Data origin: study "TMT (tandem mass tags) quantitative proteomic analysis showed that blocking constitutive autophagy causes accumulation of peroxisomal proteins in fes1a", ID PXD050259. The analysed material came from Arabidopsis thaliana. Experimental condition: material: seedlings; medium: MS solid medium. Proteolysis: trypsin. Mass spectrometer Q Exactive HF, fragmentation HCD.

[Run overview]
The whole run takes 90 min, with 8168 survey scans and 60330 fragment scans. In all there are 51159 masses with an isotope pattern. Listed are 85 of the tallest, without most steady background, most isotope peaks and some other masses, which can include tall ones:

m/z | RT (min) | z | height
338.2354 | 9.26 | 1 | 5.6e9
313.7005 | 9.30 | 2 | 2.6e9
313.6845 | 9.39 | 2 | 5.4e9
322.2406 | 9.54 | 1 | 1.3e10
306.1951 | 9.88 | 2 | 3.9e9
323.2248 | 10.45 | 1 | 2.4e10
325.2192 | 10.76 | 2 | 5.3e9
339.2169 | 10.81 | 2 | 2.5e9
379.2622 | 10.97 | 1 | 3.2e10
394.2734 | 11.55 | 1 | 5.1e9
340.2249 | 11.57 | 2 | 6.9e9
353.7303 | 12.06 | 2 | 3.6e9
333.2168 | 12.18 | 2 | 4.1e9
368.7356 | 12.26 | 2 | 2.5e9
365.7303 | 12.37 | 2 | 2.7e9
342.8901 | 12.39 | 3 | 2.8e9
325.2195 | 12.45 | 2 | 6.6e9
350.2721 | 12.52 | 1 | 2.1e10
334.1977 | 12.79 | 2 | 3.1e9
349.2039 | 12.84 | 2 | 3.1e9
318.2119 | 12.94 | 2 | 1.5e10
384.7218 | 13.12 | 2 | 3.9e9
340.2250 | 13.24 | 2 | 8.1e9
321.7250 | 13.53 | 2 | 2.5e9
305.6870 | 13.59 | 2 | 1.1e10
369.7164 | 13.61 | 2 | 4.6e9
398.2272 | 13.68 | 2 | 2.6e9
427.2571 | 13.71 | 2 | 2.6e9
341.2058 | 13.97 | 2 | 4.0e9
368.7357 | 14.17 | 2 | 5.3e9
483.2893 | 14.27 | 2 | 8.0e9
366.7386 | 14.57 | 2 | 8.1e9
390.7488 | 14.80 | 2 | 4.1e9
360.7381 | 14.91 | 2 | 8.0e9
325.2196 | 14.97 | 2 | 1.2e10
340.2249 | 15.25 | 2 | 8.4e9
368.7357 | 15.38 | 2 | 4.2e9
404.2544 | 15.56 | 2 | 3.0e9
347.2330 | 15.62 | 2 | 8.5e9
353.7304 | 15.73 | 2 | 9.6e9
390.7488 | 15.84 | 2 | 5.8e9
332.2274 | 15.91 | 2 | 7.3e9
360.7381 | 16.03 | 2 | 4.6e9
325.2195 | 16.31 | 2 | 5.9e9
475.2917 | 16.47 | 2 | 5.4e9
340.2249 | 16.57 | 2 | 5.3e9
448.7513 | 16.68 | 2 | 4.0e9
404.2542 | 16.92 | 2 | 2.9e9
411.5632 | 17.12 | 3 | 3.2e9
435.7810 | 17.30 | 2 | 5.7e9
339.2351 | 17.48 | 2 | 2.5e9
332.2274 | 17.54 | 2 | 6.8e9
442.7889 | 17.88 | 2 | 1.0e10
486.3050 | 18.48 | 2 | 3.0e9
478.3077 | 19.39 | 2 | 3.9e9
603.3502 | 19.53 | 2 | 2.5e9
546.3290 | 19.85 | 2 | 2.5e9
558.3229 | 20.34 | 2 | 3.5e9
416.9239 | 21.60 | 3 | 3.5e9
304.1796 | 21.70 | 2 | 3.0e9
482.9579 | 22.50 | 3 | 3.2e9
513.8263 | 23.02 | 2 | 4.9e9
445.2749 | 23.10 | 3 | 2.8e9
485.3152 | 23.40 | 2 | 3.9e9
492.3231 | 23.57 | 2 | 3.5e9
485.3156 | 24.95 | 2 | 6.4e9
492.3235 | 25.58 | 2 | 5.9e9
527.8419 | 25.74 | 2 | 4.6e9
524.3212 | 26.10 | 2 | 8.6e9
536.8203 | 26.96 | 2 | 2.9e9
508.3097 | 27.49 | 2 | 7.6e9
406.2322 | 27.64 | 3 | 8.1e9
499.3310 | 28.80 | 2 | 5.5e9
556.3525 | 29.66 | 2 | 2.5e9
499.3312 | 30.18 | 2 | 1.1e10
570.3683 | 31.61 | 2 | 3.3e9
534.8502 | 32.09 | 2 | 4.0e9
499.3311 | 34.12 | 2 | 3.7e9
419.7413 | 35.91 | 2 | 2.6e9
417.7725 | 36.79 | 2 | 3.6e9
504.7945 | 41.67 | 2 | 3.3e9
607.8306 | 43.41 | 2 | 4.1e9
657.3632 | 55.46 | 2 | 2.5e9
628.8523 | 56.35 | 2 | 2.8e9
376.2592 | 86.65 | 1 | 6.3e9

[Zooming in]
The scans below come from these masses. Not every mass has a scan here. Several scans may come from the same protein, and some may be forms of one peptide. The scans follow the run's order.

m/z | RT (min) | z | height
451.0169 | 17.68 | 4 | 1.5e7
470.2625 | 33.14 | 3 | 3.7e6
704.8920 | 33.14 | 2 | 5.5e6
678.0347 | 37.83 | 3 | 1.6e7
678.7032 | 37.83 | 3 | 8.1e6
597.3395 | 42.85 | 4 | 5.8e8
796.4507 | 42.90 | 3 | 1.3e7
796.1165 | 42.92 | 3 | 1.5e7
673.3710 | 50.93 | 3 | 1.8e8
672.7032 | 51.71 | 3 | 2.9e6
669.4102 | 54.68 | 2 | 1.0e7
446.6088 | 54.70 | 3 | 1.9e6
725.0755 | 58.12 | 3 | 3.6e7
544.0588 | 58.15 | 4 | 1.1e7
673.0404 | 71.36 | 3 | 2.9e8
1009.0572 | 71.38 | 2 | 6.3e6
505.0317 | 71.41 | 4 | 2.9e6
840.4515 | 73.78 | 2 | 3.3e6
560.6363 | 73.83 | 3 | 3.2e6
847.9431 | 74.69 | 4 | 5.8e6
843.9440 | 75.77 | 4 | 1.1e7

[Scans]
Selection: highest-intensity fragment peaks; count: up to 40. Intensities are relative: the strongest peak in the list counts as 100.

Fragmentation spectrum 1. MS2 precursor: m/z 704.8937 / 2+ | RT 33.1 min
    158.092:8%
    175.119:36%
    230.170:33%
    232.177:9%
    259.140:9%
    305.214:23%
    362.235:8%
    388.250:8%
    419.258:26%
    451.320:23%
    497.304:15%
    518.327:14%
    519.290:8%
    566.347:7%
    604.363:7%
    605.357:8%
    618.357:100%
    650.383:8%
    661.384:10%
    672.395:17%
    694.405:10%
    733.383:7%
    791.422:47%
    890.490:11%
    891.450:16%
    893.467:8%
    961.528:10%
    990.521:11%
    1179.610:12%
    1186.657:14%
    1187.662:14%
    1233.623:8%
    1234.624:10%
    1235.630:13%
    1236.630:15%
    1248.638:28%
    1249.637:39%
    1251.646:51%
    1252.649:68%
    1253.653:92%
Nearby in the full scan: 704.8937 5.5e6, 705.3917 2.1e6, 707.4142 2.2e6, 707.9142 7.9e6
First choice: (+304.21)-NVSADVAATTR 99%
Assigned peaks:
ion	m/z
y1-17	158.092
y1	175.119
y2-17	259.140
cleaved tag	305.214
b1	419.258
b2	518.327
y5	519.290
b3	605.357
y6	618.357
y7	733.383
b5	791.422
b6	890.490
y9	891.450
b7	961.528
y10	990.521

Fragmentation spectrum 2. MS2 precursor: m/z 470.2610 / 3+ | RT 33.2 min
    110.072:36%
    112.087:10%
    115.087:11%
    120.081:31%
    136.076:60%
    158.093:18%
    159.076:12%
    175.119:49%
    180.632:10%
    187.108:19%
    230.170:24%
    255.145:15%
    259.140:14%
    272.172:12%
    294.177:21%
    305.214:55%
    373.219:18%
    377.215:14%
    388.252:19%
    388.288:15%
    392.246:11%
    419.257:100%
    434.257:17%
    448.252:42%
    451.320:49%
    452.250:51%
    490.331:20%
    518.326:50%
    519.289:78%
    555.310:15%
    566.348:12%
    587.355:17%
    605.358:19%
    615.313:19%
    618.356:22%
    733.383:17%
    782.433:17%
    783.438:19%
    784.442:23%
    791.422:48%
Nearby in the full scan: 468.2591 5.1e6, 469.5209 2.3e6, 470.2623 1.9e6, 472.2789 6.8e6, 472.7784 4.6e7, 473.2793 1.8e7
The same neutral mass as scan 1, in a different charge state and at about the same time. Recurring here: that scan's b1, b2, b3, b5, y1, y5, y6 and y7.
First choice: (+304.21)-NVSADVAATTR 99%
Assigned peaks:
ion	m/z
imm(R-17)	112.087
y1-17	158.093
internal SA	159.076
y1	175.119
internal VS	187.108
y2-17	259.140
cleaved tag	305.214
y3	377.215
b1	419.257
y4	448.252
a2	490.331
b2	518.326
y5	519.289
b3	605.358
y6	618.356
y7	733.383
b5	791.422

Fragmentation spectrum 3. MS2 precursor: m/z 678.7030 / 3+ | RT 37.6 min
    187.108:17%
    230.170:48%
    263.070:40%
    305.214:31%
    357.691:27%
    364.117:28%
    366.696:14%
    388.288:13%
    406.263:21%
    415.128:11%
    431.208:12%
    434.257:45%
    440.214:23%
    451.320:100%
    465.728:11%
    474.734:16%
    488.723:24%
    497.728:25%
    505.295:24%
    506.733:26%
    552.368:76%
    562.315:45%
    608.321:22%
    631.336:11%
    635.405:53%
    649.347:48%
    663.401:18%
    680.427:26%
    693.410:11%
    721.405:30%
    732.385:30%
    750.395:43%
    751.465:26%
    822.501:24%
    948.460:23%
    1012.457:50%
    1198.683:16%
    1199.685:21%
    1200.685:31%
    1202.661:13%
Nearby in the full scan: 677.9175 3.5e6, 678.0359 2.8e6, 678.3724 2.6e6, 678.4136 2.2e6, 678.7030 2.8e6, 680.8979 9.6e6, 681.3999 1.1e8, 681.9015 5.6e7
First choice: (+304.21)-EAGSTM(+15.99)DVVAAQTK(+304.21) via the M+2 peak 99%
Assigned peaks:
ion	m/z
internal M(+15.99)D	263.070
cleaved tag	305.214
internal TM(+15.99)D	364.117
a1	406.263
b1	434.257
y1	451.320
b2	505.295
y2	552.368
b3	562.315
b4-18	631.336
b4	649.347
y3-17	663.401
y3	680.427
b5-18	732.385
b5	750.395
y4	751.465
y5	822.501
b7-64	948.460
b7	1012.457

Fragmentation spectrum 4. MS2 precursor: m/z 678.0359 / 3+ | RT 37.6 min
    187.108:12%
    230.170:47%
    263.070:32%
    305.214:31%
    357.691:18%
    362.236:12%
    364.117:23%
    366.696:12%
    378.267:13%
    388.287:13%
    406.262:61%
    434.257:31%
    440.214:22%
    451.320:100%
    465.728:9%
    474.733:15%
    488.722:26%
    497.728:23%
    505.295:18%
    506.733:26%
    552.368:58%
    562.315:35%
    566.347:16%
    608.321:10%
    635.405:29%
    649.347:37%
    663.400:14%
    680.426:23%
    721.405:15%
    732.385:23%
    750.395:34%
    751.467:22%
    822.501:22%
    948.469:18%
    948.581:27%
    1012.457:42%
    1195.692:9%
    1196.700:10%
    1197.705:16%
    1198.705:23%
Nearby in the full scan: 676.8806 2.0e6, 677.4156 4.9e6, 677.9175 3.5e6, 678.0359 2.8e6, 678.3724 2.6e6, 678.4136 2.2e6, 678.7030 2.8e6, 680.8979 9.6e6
First choice: (+304.21)-EAGSTM(+15.99)DVVAAQTK(+304.21) 99%
Assigned peaks:
ion	m/z
internal M(+15.99)D	263.070
cleaved tag	305.214
internal TM(+15.99)D	364.117
a1	406.262
b1	434.257
y1	451.320
b2	505.295
y2	552.368
b3	562.315
b4	649.347
y3-17	663.400
y3	680.426
b5-18	732.385
b5	750.395
y4	751.467
y5	822.501
b7	1012.457

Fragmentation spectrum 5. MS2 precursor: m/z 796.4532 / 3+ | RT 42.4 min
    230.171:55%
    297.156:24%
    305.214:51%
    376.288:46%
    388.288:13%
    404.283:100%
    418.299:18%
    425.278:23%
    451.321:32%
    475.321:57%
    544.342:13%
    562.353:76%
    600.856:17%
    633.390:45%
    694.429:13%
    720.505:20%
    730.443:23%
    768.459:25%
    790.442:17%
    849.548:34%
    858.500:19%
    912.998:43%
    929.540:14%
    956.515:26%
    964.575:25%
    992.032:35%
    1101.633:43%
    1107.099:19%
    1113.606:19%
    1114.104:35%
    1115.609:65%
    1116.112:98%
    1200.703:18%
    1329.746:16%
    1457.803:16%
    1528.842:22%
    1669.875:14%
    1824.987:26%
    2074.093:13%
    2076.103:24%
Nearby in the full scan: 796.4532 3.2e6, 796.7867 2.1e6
First choice: (+304.21)-VASPAQAQEVHDELRK(+304.21) via the M+1 peak 99%
Assigned peaks:
ion	m/z
internal PAQ	297.156
cleaved tag	305.214
a1	376.288
b1	404.283
y4^2+	425.278
y1	451.321
b2	475.321
b3-18	544.342
b3	562.353
y7^2+	600.856
y3	720.505
b5	730.443
parent-17^3+	790.442
y4	849.548
b6	858.500
y13^2+	912.998
b7	929.540
y14^2+	956.515
y5	964.575
y15^2+	992.032
y6	1101.633
y7	1200.703
y8	1329.746
y9	1457.803
y10	1528.842
y13	1824.987

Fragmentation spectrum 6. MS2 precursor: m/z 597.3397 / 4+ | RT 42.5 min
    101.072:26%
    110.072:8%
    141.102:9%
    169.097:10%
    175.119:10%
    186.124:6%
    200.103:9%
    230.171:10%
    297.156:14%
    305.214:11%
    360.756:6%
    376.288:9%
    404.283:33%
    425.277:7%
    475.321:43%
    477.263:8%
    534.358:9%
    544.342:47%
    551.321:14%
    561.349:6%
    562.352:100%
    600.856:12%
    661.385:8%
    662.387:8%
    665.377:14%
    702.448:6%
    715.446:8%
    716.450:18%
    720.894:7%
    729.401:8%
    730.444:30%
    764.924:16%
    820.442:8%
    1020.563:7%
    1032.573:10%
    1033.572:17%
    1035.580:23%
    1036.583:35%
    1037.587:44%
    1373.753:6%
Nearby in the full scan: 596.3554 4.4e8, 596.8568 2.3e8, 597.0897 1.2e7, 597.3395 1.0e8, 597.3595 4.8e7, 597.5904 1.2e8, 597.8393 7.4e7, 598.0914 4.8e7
First choice: (+304.21)-VASPAQAQEVHDELRK(+304.21) 99%
Assigned peaks:
ion	m/z
imm(Q)	101.072
imm(H)	110.072
internal PA-28	141.102
internal PA	169.097
internal AQ	200.103
internal PAQ	297.156
cleaved tag	305.214
y3^2+	360.756
a1	376.288
b1	404.283
y4^2+	425.277
b2	475.321
a3	534.358
b3-18	544.342
y6^2+	551.321
b3	562.352
y7^2+	600.856
y8^2+	665.377
a5	702.448
y9-17^2+	720.894
y9^2+	729.401
b5	730.444
y10^2+	764.924
y11-17^2+	820.442

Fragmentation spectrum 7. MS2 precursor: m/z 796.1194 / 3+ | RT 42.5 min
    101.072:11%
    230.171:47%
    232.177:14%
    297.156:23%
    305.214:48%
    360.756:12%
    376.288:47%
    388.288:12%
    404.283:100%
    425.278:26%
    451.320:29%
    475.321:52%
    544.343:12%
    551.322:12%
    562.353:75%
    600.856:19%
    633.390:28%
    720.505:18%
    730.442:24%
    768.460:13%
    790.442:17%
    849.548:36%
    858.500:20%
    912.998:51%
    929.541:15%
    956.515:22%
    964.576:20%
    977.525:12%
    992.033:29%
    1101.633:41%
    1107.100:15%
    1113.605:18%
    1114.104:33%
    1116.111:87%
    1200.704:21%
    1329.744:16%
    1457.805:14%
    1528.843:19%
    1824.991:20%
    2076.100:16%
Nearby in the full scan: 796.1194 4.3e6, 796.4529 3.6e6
The same neutral mass as scan 6, in a different charge state and at about the same time. Recurring here: scan 6's b1, b2, b3, b5, y3^2+, y4^2+, y6^2+ and y7^2+.
First choice: (+304.21)-VASPAQAQEVHDELRK(+304.21) 99%
Assigned peaks:
ion	m/z
imm(Q)	101.072
internal PAQ	297.156
cleaved tag	305.214
y3^2+	360.756
a1	376.288
b1	404.283
y4^2+	425.278
y1	451.320
b2	475.321
b3-18	544.343
y6^2+	551.322
b3	562.353
y7^2+	600.856
y3	720.505
b5	730.442
parent-17^3+	790.442
y4	849.548
b6	858.500
y13^2+	912.998
b7	929.541
y14^2+	956.515
y5	964.576
y15^2+	992.033
y6	1101.633
y7	1200.704
y8	1329.744
y9	1457.805
y10	1528.843
y13	1824.991

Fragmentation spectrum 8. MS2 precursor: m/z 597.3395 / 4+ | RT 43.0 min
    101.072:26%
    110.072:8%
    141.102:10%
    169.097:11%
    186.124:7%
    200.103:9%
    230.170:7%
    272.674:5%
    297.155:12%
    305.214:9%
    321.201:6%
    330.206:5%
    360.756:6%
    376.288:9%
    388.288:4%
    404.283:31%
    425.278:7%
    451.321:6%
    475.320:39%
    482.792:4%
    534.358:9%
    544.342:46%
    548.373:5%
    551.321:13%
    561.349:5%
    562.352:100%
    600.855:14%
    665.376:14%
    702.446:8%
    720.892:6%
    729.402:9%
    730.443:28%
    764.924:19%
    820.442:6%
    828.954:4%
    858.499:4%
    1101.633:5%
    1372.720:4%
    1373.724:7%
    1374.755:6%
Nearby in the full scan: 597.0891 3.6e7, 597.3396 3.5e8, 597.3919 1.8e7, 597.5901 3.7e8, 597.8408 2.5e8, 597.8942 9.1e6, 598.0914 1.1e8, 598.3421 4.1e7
Same precursor as scan 6. The peaks in common include scan 6's b5, y3^2+, y4^2+, y6^2+, y7^2+, y8^2+, y9^2+ and y10^2+.
First choice: (+304.21)-VASPAQAQEVHDELRK(+304.21) 99%
Assigned peaks:
ion	m/z
imm(Q)	101.072
imm(H)	110.072
internal PA-28	141.102
internal PA	169.097
internal AQ	200.103
internal PAQ	297.155
cleaved tag	305.214
y3^2+	360.756
a1	376.288
b1	404.283
y4^2+	425.278
y1	451.321
b2	475.320
y5^2+	482.792
a3	534.358
b3-18	544.342
y6^2+	551.321
b3	562.352
y7^2+	600.855
y8^2+	665.376
a5	702.446
y9-17^2+	720.892
y9^2+	729.402
b5	730.443
y10^2+	764.924
y11-17^2+	820.442
y11^2+	828.954
b6	858.499
y6	1101.633

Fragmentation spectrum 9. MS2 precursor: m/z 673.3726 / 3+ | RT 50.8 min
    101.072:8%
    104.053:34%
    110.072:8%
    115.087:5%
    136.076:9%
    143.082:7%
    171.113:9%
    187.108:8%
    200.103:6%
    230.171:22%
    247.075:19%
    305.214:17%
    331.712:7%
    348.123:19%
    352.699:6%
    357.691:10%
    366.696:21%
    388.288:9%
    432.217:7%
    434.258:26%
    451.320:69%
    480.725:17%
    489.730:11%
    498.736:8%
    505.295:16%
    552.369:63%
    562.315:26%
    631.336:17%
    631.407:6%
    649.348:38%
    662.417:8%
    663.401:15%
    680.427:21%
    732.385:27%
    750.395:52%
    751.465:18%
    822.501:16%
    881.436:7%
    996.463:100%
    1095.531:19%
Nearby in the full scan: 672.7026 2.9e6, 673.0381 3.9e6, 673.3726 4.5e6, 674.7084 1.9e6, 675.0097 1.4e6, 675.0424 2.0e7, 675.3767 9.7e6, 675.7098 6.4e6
First choice: (+304.21)-EAGSTMDVVAAQTK(+304.21) via the M+2 peak 99%
Assigned peaks:
ion	m/z
imm(Q)	101.072
imm(M)	104.053
internal AA-28	115.087
internal AA	143.082
internal VA	171.113
internal AQ	200.103
internal MD	247.075
cleaved tag	305.214
y3-18^2+	331.712
internal TMD	348.123
b1	434.258
y1	451.320
b2	505.295
y2	552.369
b3	562.315
b4-18	631.336
b4	649.348
y3-18	662.417
y3-17	663.401
y3	680.427
b5-18	732.385
b5	750.395
y4	751.465
y5	822.501
b6	881.436
b7	996.463
b8	1095.531

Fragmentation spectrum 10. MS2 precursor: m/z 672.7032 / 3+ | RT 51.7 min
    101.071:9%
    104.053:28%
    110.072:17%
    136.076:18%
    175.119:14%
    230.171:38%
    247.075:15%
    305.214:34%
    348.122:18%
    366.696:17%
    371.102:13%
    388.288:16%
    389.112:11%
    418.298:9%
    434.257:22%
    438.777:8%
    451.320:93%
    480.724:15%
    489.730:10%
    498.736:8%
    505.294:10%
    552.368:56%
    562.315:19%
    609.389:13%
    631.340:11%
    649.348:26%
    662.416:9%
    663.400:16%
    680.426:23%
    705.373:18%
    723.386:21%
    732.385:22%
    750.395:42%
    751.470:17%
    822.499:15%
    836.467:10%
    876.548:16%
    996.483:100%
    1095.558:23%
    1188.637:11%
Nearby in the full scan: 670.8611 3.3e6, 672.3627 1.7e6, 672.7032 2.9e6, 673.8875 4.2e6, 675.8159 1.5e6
Compared with scan 4, the neutral mass is about 16.00 Da lighter. The peaks in common include that scan's b3, b4, b5, y1, y2, y3, y4 and y5.
First choice: (+304.21)-EAGSTMDVVAAQTK(+304.21) 99%
Assigned peaks:
ion	m/z
imm(Q)	101.071
imm(M)	104.053
internal MD	247.075
cleaved tag	305.214
internal TMD	348.122
b1	434.257
y1	451.320
b2	505.294
y2	552.368
b3	562.315
b4-18	631.340
b4	649.348
y3-18	662.416
y3-17	663.400
y3	680.426
b5-18	732.385
b5	750.395
y4	751.470
y5	822.499

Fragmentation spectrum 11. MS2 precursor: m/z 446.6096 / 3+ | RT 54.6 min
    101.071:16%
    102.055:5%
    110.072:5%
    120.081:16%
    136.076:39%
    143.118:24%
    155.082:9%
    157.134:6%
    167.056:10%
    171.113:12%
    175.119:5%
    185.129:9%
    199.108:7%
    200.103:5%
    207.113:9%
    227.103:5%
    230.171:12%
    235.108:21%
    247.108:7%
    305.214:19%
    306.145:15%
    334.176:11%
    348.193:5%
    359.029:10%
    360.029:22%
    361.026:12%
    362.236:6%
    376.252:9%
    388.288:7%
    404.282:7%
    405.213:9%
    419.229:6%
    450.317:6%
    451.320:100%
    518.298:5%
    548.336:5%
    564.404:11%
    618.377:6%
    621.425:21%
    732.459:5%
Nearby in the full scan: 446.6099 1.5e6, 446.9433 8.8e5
First choice: VAYALAQGLK(+304.21) 99%
Assigned peaks:
ion	m/z
imm(Q)	101.071
imm(Y)	136.076
a2	143.118
internal AL-28	157.134
b2	171.113
internal AL	185.129
internal AQ	200.103
internal AY-28	207.113
internal AY	235.108
cleaved tag	305.214
internal AYA	306.145
b3	334.176
internal YAL	348.193
b4	405.213
internal AYAL	419.229
y1	451.320
b5	518.298
y2	564.404
y3	621.425
y4-17	732.459

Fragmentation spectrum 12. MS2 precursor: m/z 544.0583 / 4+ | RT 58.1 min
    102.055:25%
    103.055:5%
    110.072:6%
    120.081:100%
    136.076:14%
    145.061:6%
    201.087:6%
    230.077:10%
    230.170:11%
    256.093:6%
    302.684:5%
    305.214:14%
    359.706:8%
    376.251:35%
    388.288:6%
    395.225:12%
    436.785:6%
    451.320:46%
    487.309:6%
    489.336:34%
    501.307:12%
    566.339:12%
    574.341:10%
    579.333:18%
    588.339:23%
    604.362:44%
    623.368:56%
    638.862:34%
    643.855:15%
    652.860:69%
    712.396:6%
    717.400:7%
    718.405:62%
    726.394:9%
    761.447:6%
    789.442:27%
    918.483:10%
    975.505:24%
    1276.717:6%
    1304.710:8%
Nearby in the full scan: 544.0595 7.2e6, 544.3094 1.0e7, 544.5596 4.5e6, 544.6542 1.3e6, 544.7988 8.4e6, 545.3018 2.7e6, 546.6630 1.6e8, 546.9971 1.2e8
First choice: (+304.21)-RAILNESSEFVGDK(+304.21) 99%
Assigned peaks:
ion	m/z
imm(E)	102.055
imm(F)	120.081
cleaved tag	305.214
b5^2+	436.785
y1	451.320
b6^2+	501.307
b8-18^2+	579.333
b8^2+	588.339
y3	623.368
b9-18^2+	643.855
b9^2+	652.860
b10^2+	726.394
a9	1276.717
b9	1304.710

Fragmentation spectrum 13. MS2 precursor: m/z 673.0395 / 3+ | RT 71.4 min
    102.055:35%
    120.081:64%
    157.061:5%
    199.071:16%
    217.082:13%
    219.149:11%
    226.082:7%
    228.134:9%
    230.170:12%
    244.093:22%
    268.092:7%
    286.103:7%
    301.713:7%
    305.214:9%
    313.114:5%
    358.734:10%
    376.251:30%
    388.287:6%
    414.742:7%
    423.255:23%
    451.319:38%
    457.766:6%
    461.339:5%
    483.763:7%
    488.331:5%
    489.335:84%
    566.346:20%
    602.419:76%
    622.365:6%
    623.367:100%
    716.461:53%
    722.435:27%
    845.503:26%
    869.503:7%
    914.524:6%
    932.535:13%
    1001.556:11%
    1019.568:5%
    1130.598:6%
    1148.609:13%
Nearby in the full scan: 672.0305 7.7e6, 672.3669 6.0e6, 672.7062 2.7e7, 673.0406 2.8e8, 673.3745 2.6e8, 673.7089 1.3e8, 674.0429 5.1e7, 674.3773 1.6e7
Against scan 12, the neutral mass is about 156.11 Da lighter. Recurring here: scan 12's y1 and y3. Moved by the same mass: scan 12's b9 to 1148.609 (b8 here).
First choice: (+304.21)-AILNESSEFVGDK(+304.21) 99%
Assigned peaks:
ion	m/z
imm(E)	102.055
imm(F)	120.081
internal ES-18	199.071
internal ES	217.082
internal NE-18	226.082
internal LN	228.134
internal NE	244.093
cleaved tag	305.214
b1	376.251
y1	451.319
a2	461.339
b2	489.335
y2	566.346
b3	602.419
y3	623.367
b4	716.461
y4	722.435
b5	845.503
y5	869.503
b6-18	914.524
b6	932.535
b7-18	1001.556
b7	1019.568
b8-18	1130.598
b8	1148.609

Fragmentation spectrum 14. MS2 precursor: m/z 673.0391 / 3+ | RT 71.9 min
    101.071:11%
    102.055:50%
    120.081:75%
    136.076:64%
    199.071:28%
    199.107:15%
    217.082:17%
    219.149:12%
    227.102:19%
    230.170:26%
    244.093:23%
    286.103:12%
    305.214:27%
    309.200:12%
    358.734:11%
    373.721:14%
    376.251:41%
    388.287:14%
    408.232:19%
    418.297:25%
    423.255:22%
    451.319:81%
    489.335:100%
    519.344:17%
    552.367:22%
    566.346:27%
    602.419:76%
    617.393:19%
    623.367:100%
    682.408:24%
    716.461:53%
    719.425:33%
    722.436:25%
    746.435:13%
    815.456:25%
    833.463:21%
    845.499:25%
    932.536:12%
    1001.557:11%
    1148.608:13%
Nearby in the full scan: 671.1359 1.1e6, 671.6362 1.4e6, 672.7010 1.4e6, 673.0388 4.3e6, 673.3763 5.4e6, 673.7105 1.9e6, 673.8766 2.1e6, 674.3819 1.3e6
The same precursor as scan 13. Recurring here: scan 13's b4, b5, b6, b8, y1, y2, y3 and y4.
First choice: (+304.21)-AILNESSEFVGDK(+304.21) 99%
Assigned peaks:
ion	m/z
imm(E)	102.055
imm(F)	120.081
internal ES-18	199.071
internal ES	217.082
internal NE	244.093
cleaved tag	305.214
b1	376.251
y1	451.319
b2	489.335
y2	566.346
b3	602.419
y3	623.367
b4	716.461
y4	722.436
b5	845.499
b6	932.536
b7-18	1001.557
b8	1148.608

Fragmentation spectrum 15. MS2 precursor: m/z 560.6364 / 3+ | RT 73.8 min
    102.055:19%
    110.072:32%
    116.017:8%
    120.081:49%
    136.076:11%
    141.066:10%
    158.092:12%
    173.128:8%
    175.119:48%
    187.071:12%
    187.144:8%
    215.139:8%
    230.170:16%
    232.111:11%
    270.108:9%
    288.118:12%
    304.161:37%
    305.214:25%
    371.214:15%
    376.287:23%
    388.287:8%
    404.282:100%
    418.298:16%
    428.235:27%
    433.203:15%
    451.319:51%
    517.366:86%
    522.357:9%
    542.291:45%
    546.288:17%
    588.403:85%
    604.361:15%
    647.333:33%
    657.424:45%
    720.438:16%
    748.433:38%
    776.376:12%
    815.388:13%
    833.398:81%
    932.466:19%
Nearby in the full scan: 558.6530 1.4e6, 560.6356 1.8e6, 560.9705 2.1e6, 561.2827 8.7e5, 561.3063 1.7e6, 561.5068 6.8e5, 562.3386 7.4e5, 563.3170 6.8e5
First choice: (+304.21)-VIAC(+57.02)VGETLEER 99%
Assigned peaks:
ion	m/z
imm(E)	102.055
y1-17	158.092
y1	175.119
internal GE	187.071
internal TL-28	187.144
internal TL	215.139
internal GET-18	270.108
internal GET	288.118
y2	304.161
cleaved tag	305.214
a1	376.287
b1	404.282
y3	433.203
b2	517.366
y4	546.288
b3	588.403
y5	647.333
a4	720.438
b4	748.433
y6	776.376
y7-18	815.388
y7	833.398
y8	932.466

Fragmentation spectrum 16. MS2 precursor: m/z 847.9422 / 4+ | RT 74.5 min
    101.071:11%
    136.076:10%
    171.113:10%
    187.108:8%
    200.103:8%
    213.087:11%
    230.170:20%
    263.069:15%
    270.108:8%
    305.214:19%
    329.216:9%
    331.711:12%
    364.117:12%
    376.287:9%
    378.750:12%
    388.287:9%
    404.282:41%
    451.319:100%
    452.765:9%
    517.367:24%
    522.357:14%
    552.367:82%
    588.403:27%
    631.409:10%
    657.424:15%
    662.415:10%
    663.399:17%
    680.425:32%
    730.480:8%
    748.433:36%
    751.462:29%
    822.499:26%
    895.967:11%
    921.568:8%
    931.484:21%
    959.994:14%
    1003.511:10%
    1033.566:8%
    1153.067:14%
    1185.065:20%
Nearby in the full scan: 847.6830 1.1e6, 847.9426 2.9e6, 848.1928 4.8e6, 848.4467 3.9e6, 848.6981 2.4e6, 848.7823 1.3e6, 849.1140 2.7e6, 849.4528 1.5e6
Compared with scan 4, this peptide measures about 1356.65 Da heavier. The peaks in common include that scan's y1, y2, y3, y4 and y5.
First choice: (+304.21)-VIAC(+57.02)VGETLEEREAGSTM(+15.99)DVVAAQTK(+304.21) 99%
Assigned peaks:
ion	m/z
imm(Q)	101.071
internal VA	171.113
internal AQ	200.103
internal M(+15.99)D	263.069
cleaved tag	305.214
y3-18^2+	331.711
internal TM(+15.99)D	364.117
a1	376.287
b1	404.282
y1	451.319
b2	517.367
y2	552.367
b3	588.403
y3-18	662.415
y3-17	663.399
y3	680.425
b4	748.433
y4	751.462
y5	822.499
b13^2+	895.967
y6	921.568
b14^2+	931.484
b15^2+	959.994
b16^2+	1003.511
b7	1033.566
b19^2+	1185.065

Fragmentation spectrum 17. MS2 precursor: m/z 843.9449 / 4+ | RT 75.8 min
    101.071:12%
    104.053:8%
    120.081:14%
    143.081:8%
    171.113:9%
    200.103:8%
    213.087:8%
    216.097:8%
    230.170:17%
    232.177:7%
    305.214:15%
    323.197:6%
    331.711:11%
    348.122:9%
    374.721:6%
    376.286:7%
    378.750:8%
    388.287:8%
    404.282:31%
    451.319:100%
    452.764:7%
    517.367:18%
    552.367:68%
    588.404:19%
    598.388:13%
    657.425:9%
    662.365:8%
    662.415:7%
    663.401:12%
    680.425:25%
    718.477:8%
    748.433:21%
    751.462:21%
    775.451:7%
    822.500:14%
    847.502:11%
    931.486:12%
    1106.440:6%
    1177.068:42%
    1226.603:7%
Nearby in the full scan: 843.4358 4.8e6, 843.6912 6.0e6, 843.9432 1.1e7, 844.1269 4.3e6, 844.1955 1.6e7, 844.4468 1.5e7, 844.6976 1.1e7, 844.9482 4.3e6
Against scan 16, the neutral mass is about 15.99 Da lighter. Shared peaks include that scan's b3, b4, b14^2+, y1, y2, y3, y4 and y5. Shifted by that mass, divided by the ion's charge: that scan's b19^2+ to 1177.068.
First choice: (+304.21)-VIAC(+57.02)VGETLEEREAGSTMDVVAAQTK(+304.21) 99%
Assigned peaks:
ion	m/z
imm(Q)	101.071
imm(M)	104.053
internal AA	143.081
internal VA	171.113
internal AQ	200.103
internal AGS	216.097
cleaved tag	305.214
y3-18^2+	331.711
internal TMD	348.122
a1	376.286
b1	404.282
y1	451.319
b2	517.367
y2	552.367
b3	588.404
y3-18	662.415
y3-17	663.401
y3	680.425
b4	748.433
y4	751.462
y5	822.500
b5	847.502
b14^2+	931.486
b19^2+	1177.068
b20^2+	1226.603

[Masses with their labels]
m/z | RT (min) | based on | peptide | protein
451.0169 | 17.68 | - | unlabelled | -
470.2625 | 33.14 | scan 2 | (+304.21)-NVSADVAATTR | CTIMC
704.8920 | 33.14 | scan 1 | (+304.21)-NVSADVAATTR | CTIMC
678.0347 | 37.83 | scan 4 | (+304.21)-EAGSTM(+15.99)DVVAAQTK(+304.21) | CTIMC
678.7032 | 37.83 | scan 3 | (+304.21)-EAGSTM(+15.99)DVVAAQTK(+304.21) via the M+2 peak | CTIMC
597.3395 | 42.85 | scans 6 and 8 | (+304.21)-VASPAQAQEVHDELRK(+304.21) | CTIMC
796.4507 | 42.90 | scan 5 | (+304.21)-VASPAQAQEVHDELRK(+304.21) via the M+1 peak | CTIMC
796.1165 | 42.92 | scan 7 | (+304.21)-VASPAQAQEVHDELRK(+304.21) | CTIMC
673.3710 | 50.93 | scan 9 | (+304.21)-EAGSTMDVVAAQTK(+304.21) via the M+2 peak | CTIMC
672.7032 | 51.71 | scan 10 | (+304.21)-EAGSTMDVVAAQTK(+304.21) | CTIMC
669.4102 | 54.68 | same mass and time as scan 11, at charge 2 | VAYALAQGLK(+304.21) | CTIMC
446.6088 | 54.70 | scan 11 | VAYALAQGLK(+304.21) | CTIMC
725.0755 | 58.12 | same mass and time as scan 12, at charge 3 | (+304.21)-RAILNESSEFVGDK(+304.21) | CTIMC
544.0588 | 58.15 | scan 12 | (+304.21)-RAILNESSEFVGDK(+304.21) | CTIMC
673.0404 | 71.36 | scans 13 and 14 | (+304.21)-AILNESSEFVGDK(+304.21) | CTIMC
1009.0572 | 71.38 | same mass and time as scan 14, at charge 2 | (+304.21)-AILNESSEFVGDK(+304.21) | CTIMC
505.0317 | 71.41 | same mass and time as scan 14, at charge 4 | (+304.21)-AILNESSEFVGDK(+304.21) | CTIMC
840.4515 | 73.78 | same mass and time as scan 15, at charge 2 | (+304.21)-VIAC(+57.02)VGETLEER | CTIMC
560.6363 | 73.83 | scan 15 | (+304.21)-VIAC(+57.02)VGETLEER | CTIMC
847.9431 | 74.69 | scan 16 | (+304.21)-VIAC(+57.02)VGETLEEREAGSTM(+15.99)DVVAAQTK(+304.21) | CTIMC
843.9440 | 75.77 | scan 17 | (+304.21)-VIAC(+57.02)VGETLEEREAGSTMDVVAAQTK(+304.21) | CTIMC

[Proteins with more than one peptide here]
- Scans 1, 2, 3, 4, 5, 6, 7, 8, 9, 10, 11, 12, 13, 14, 15, 16 and 17: 8 peptides of Triosephosphate isomerase, cytosolic (CTIMC, P48491). These scans cover residues 100-149, 176-191 and 196-206 of its 254 residues.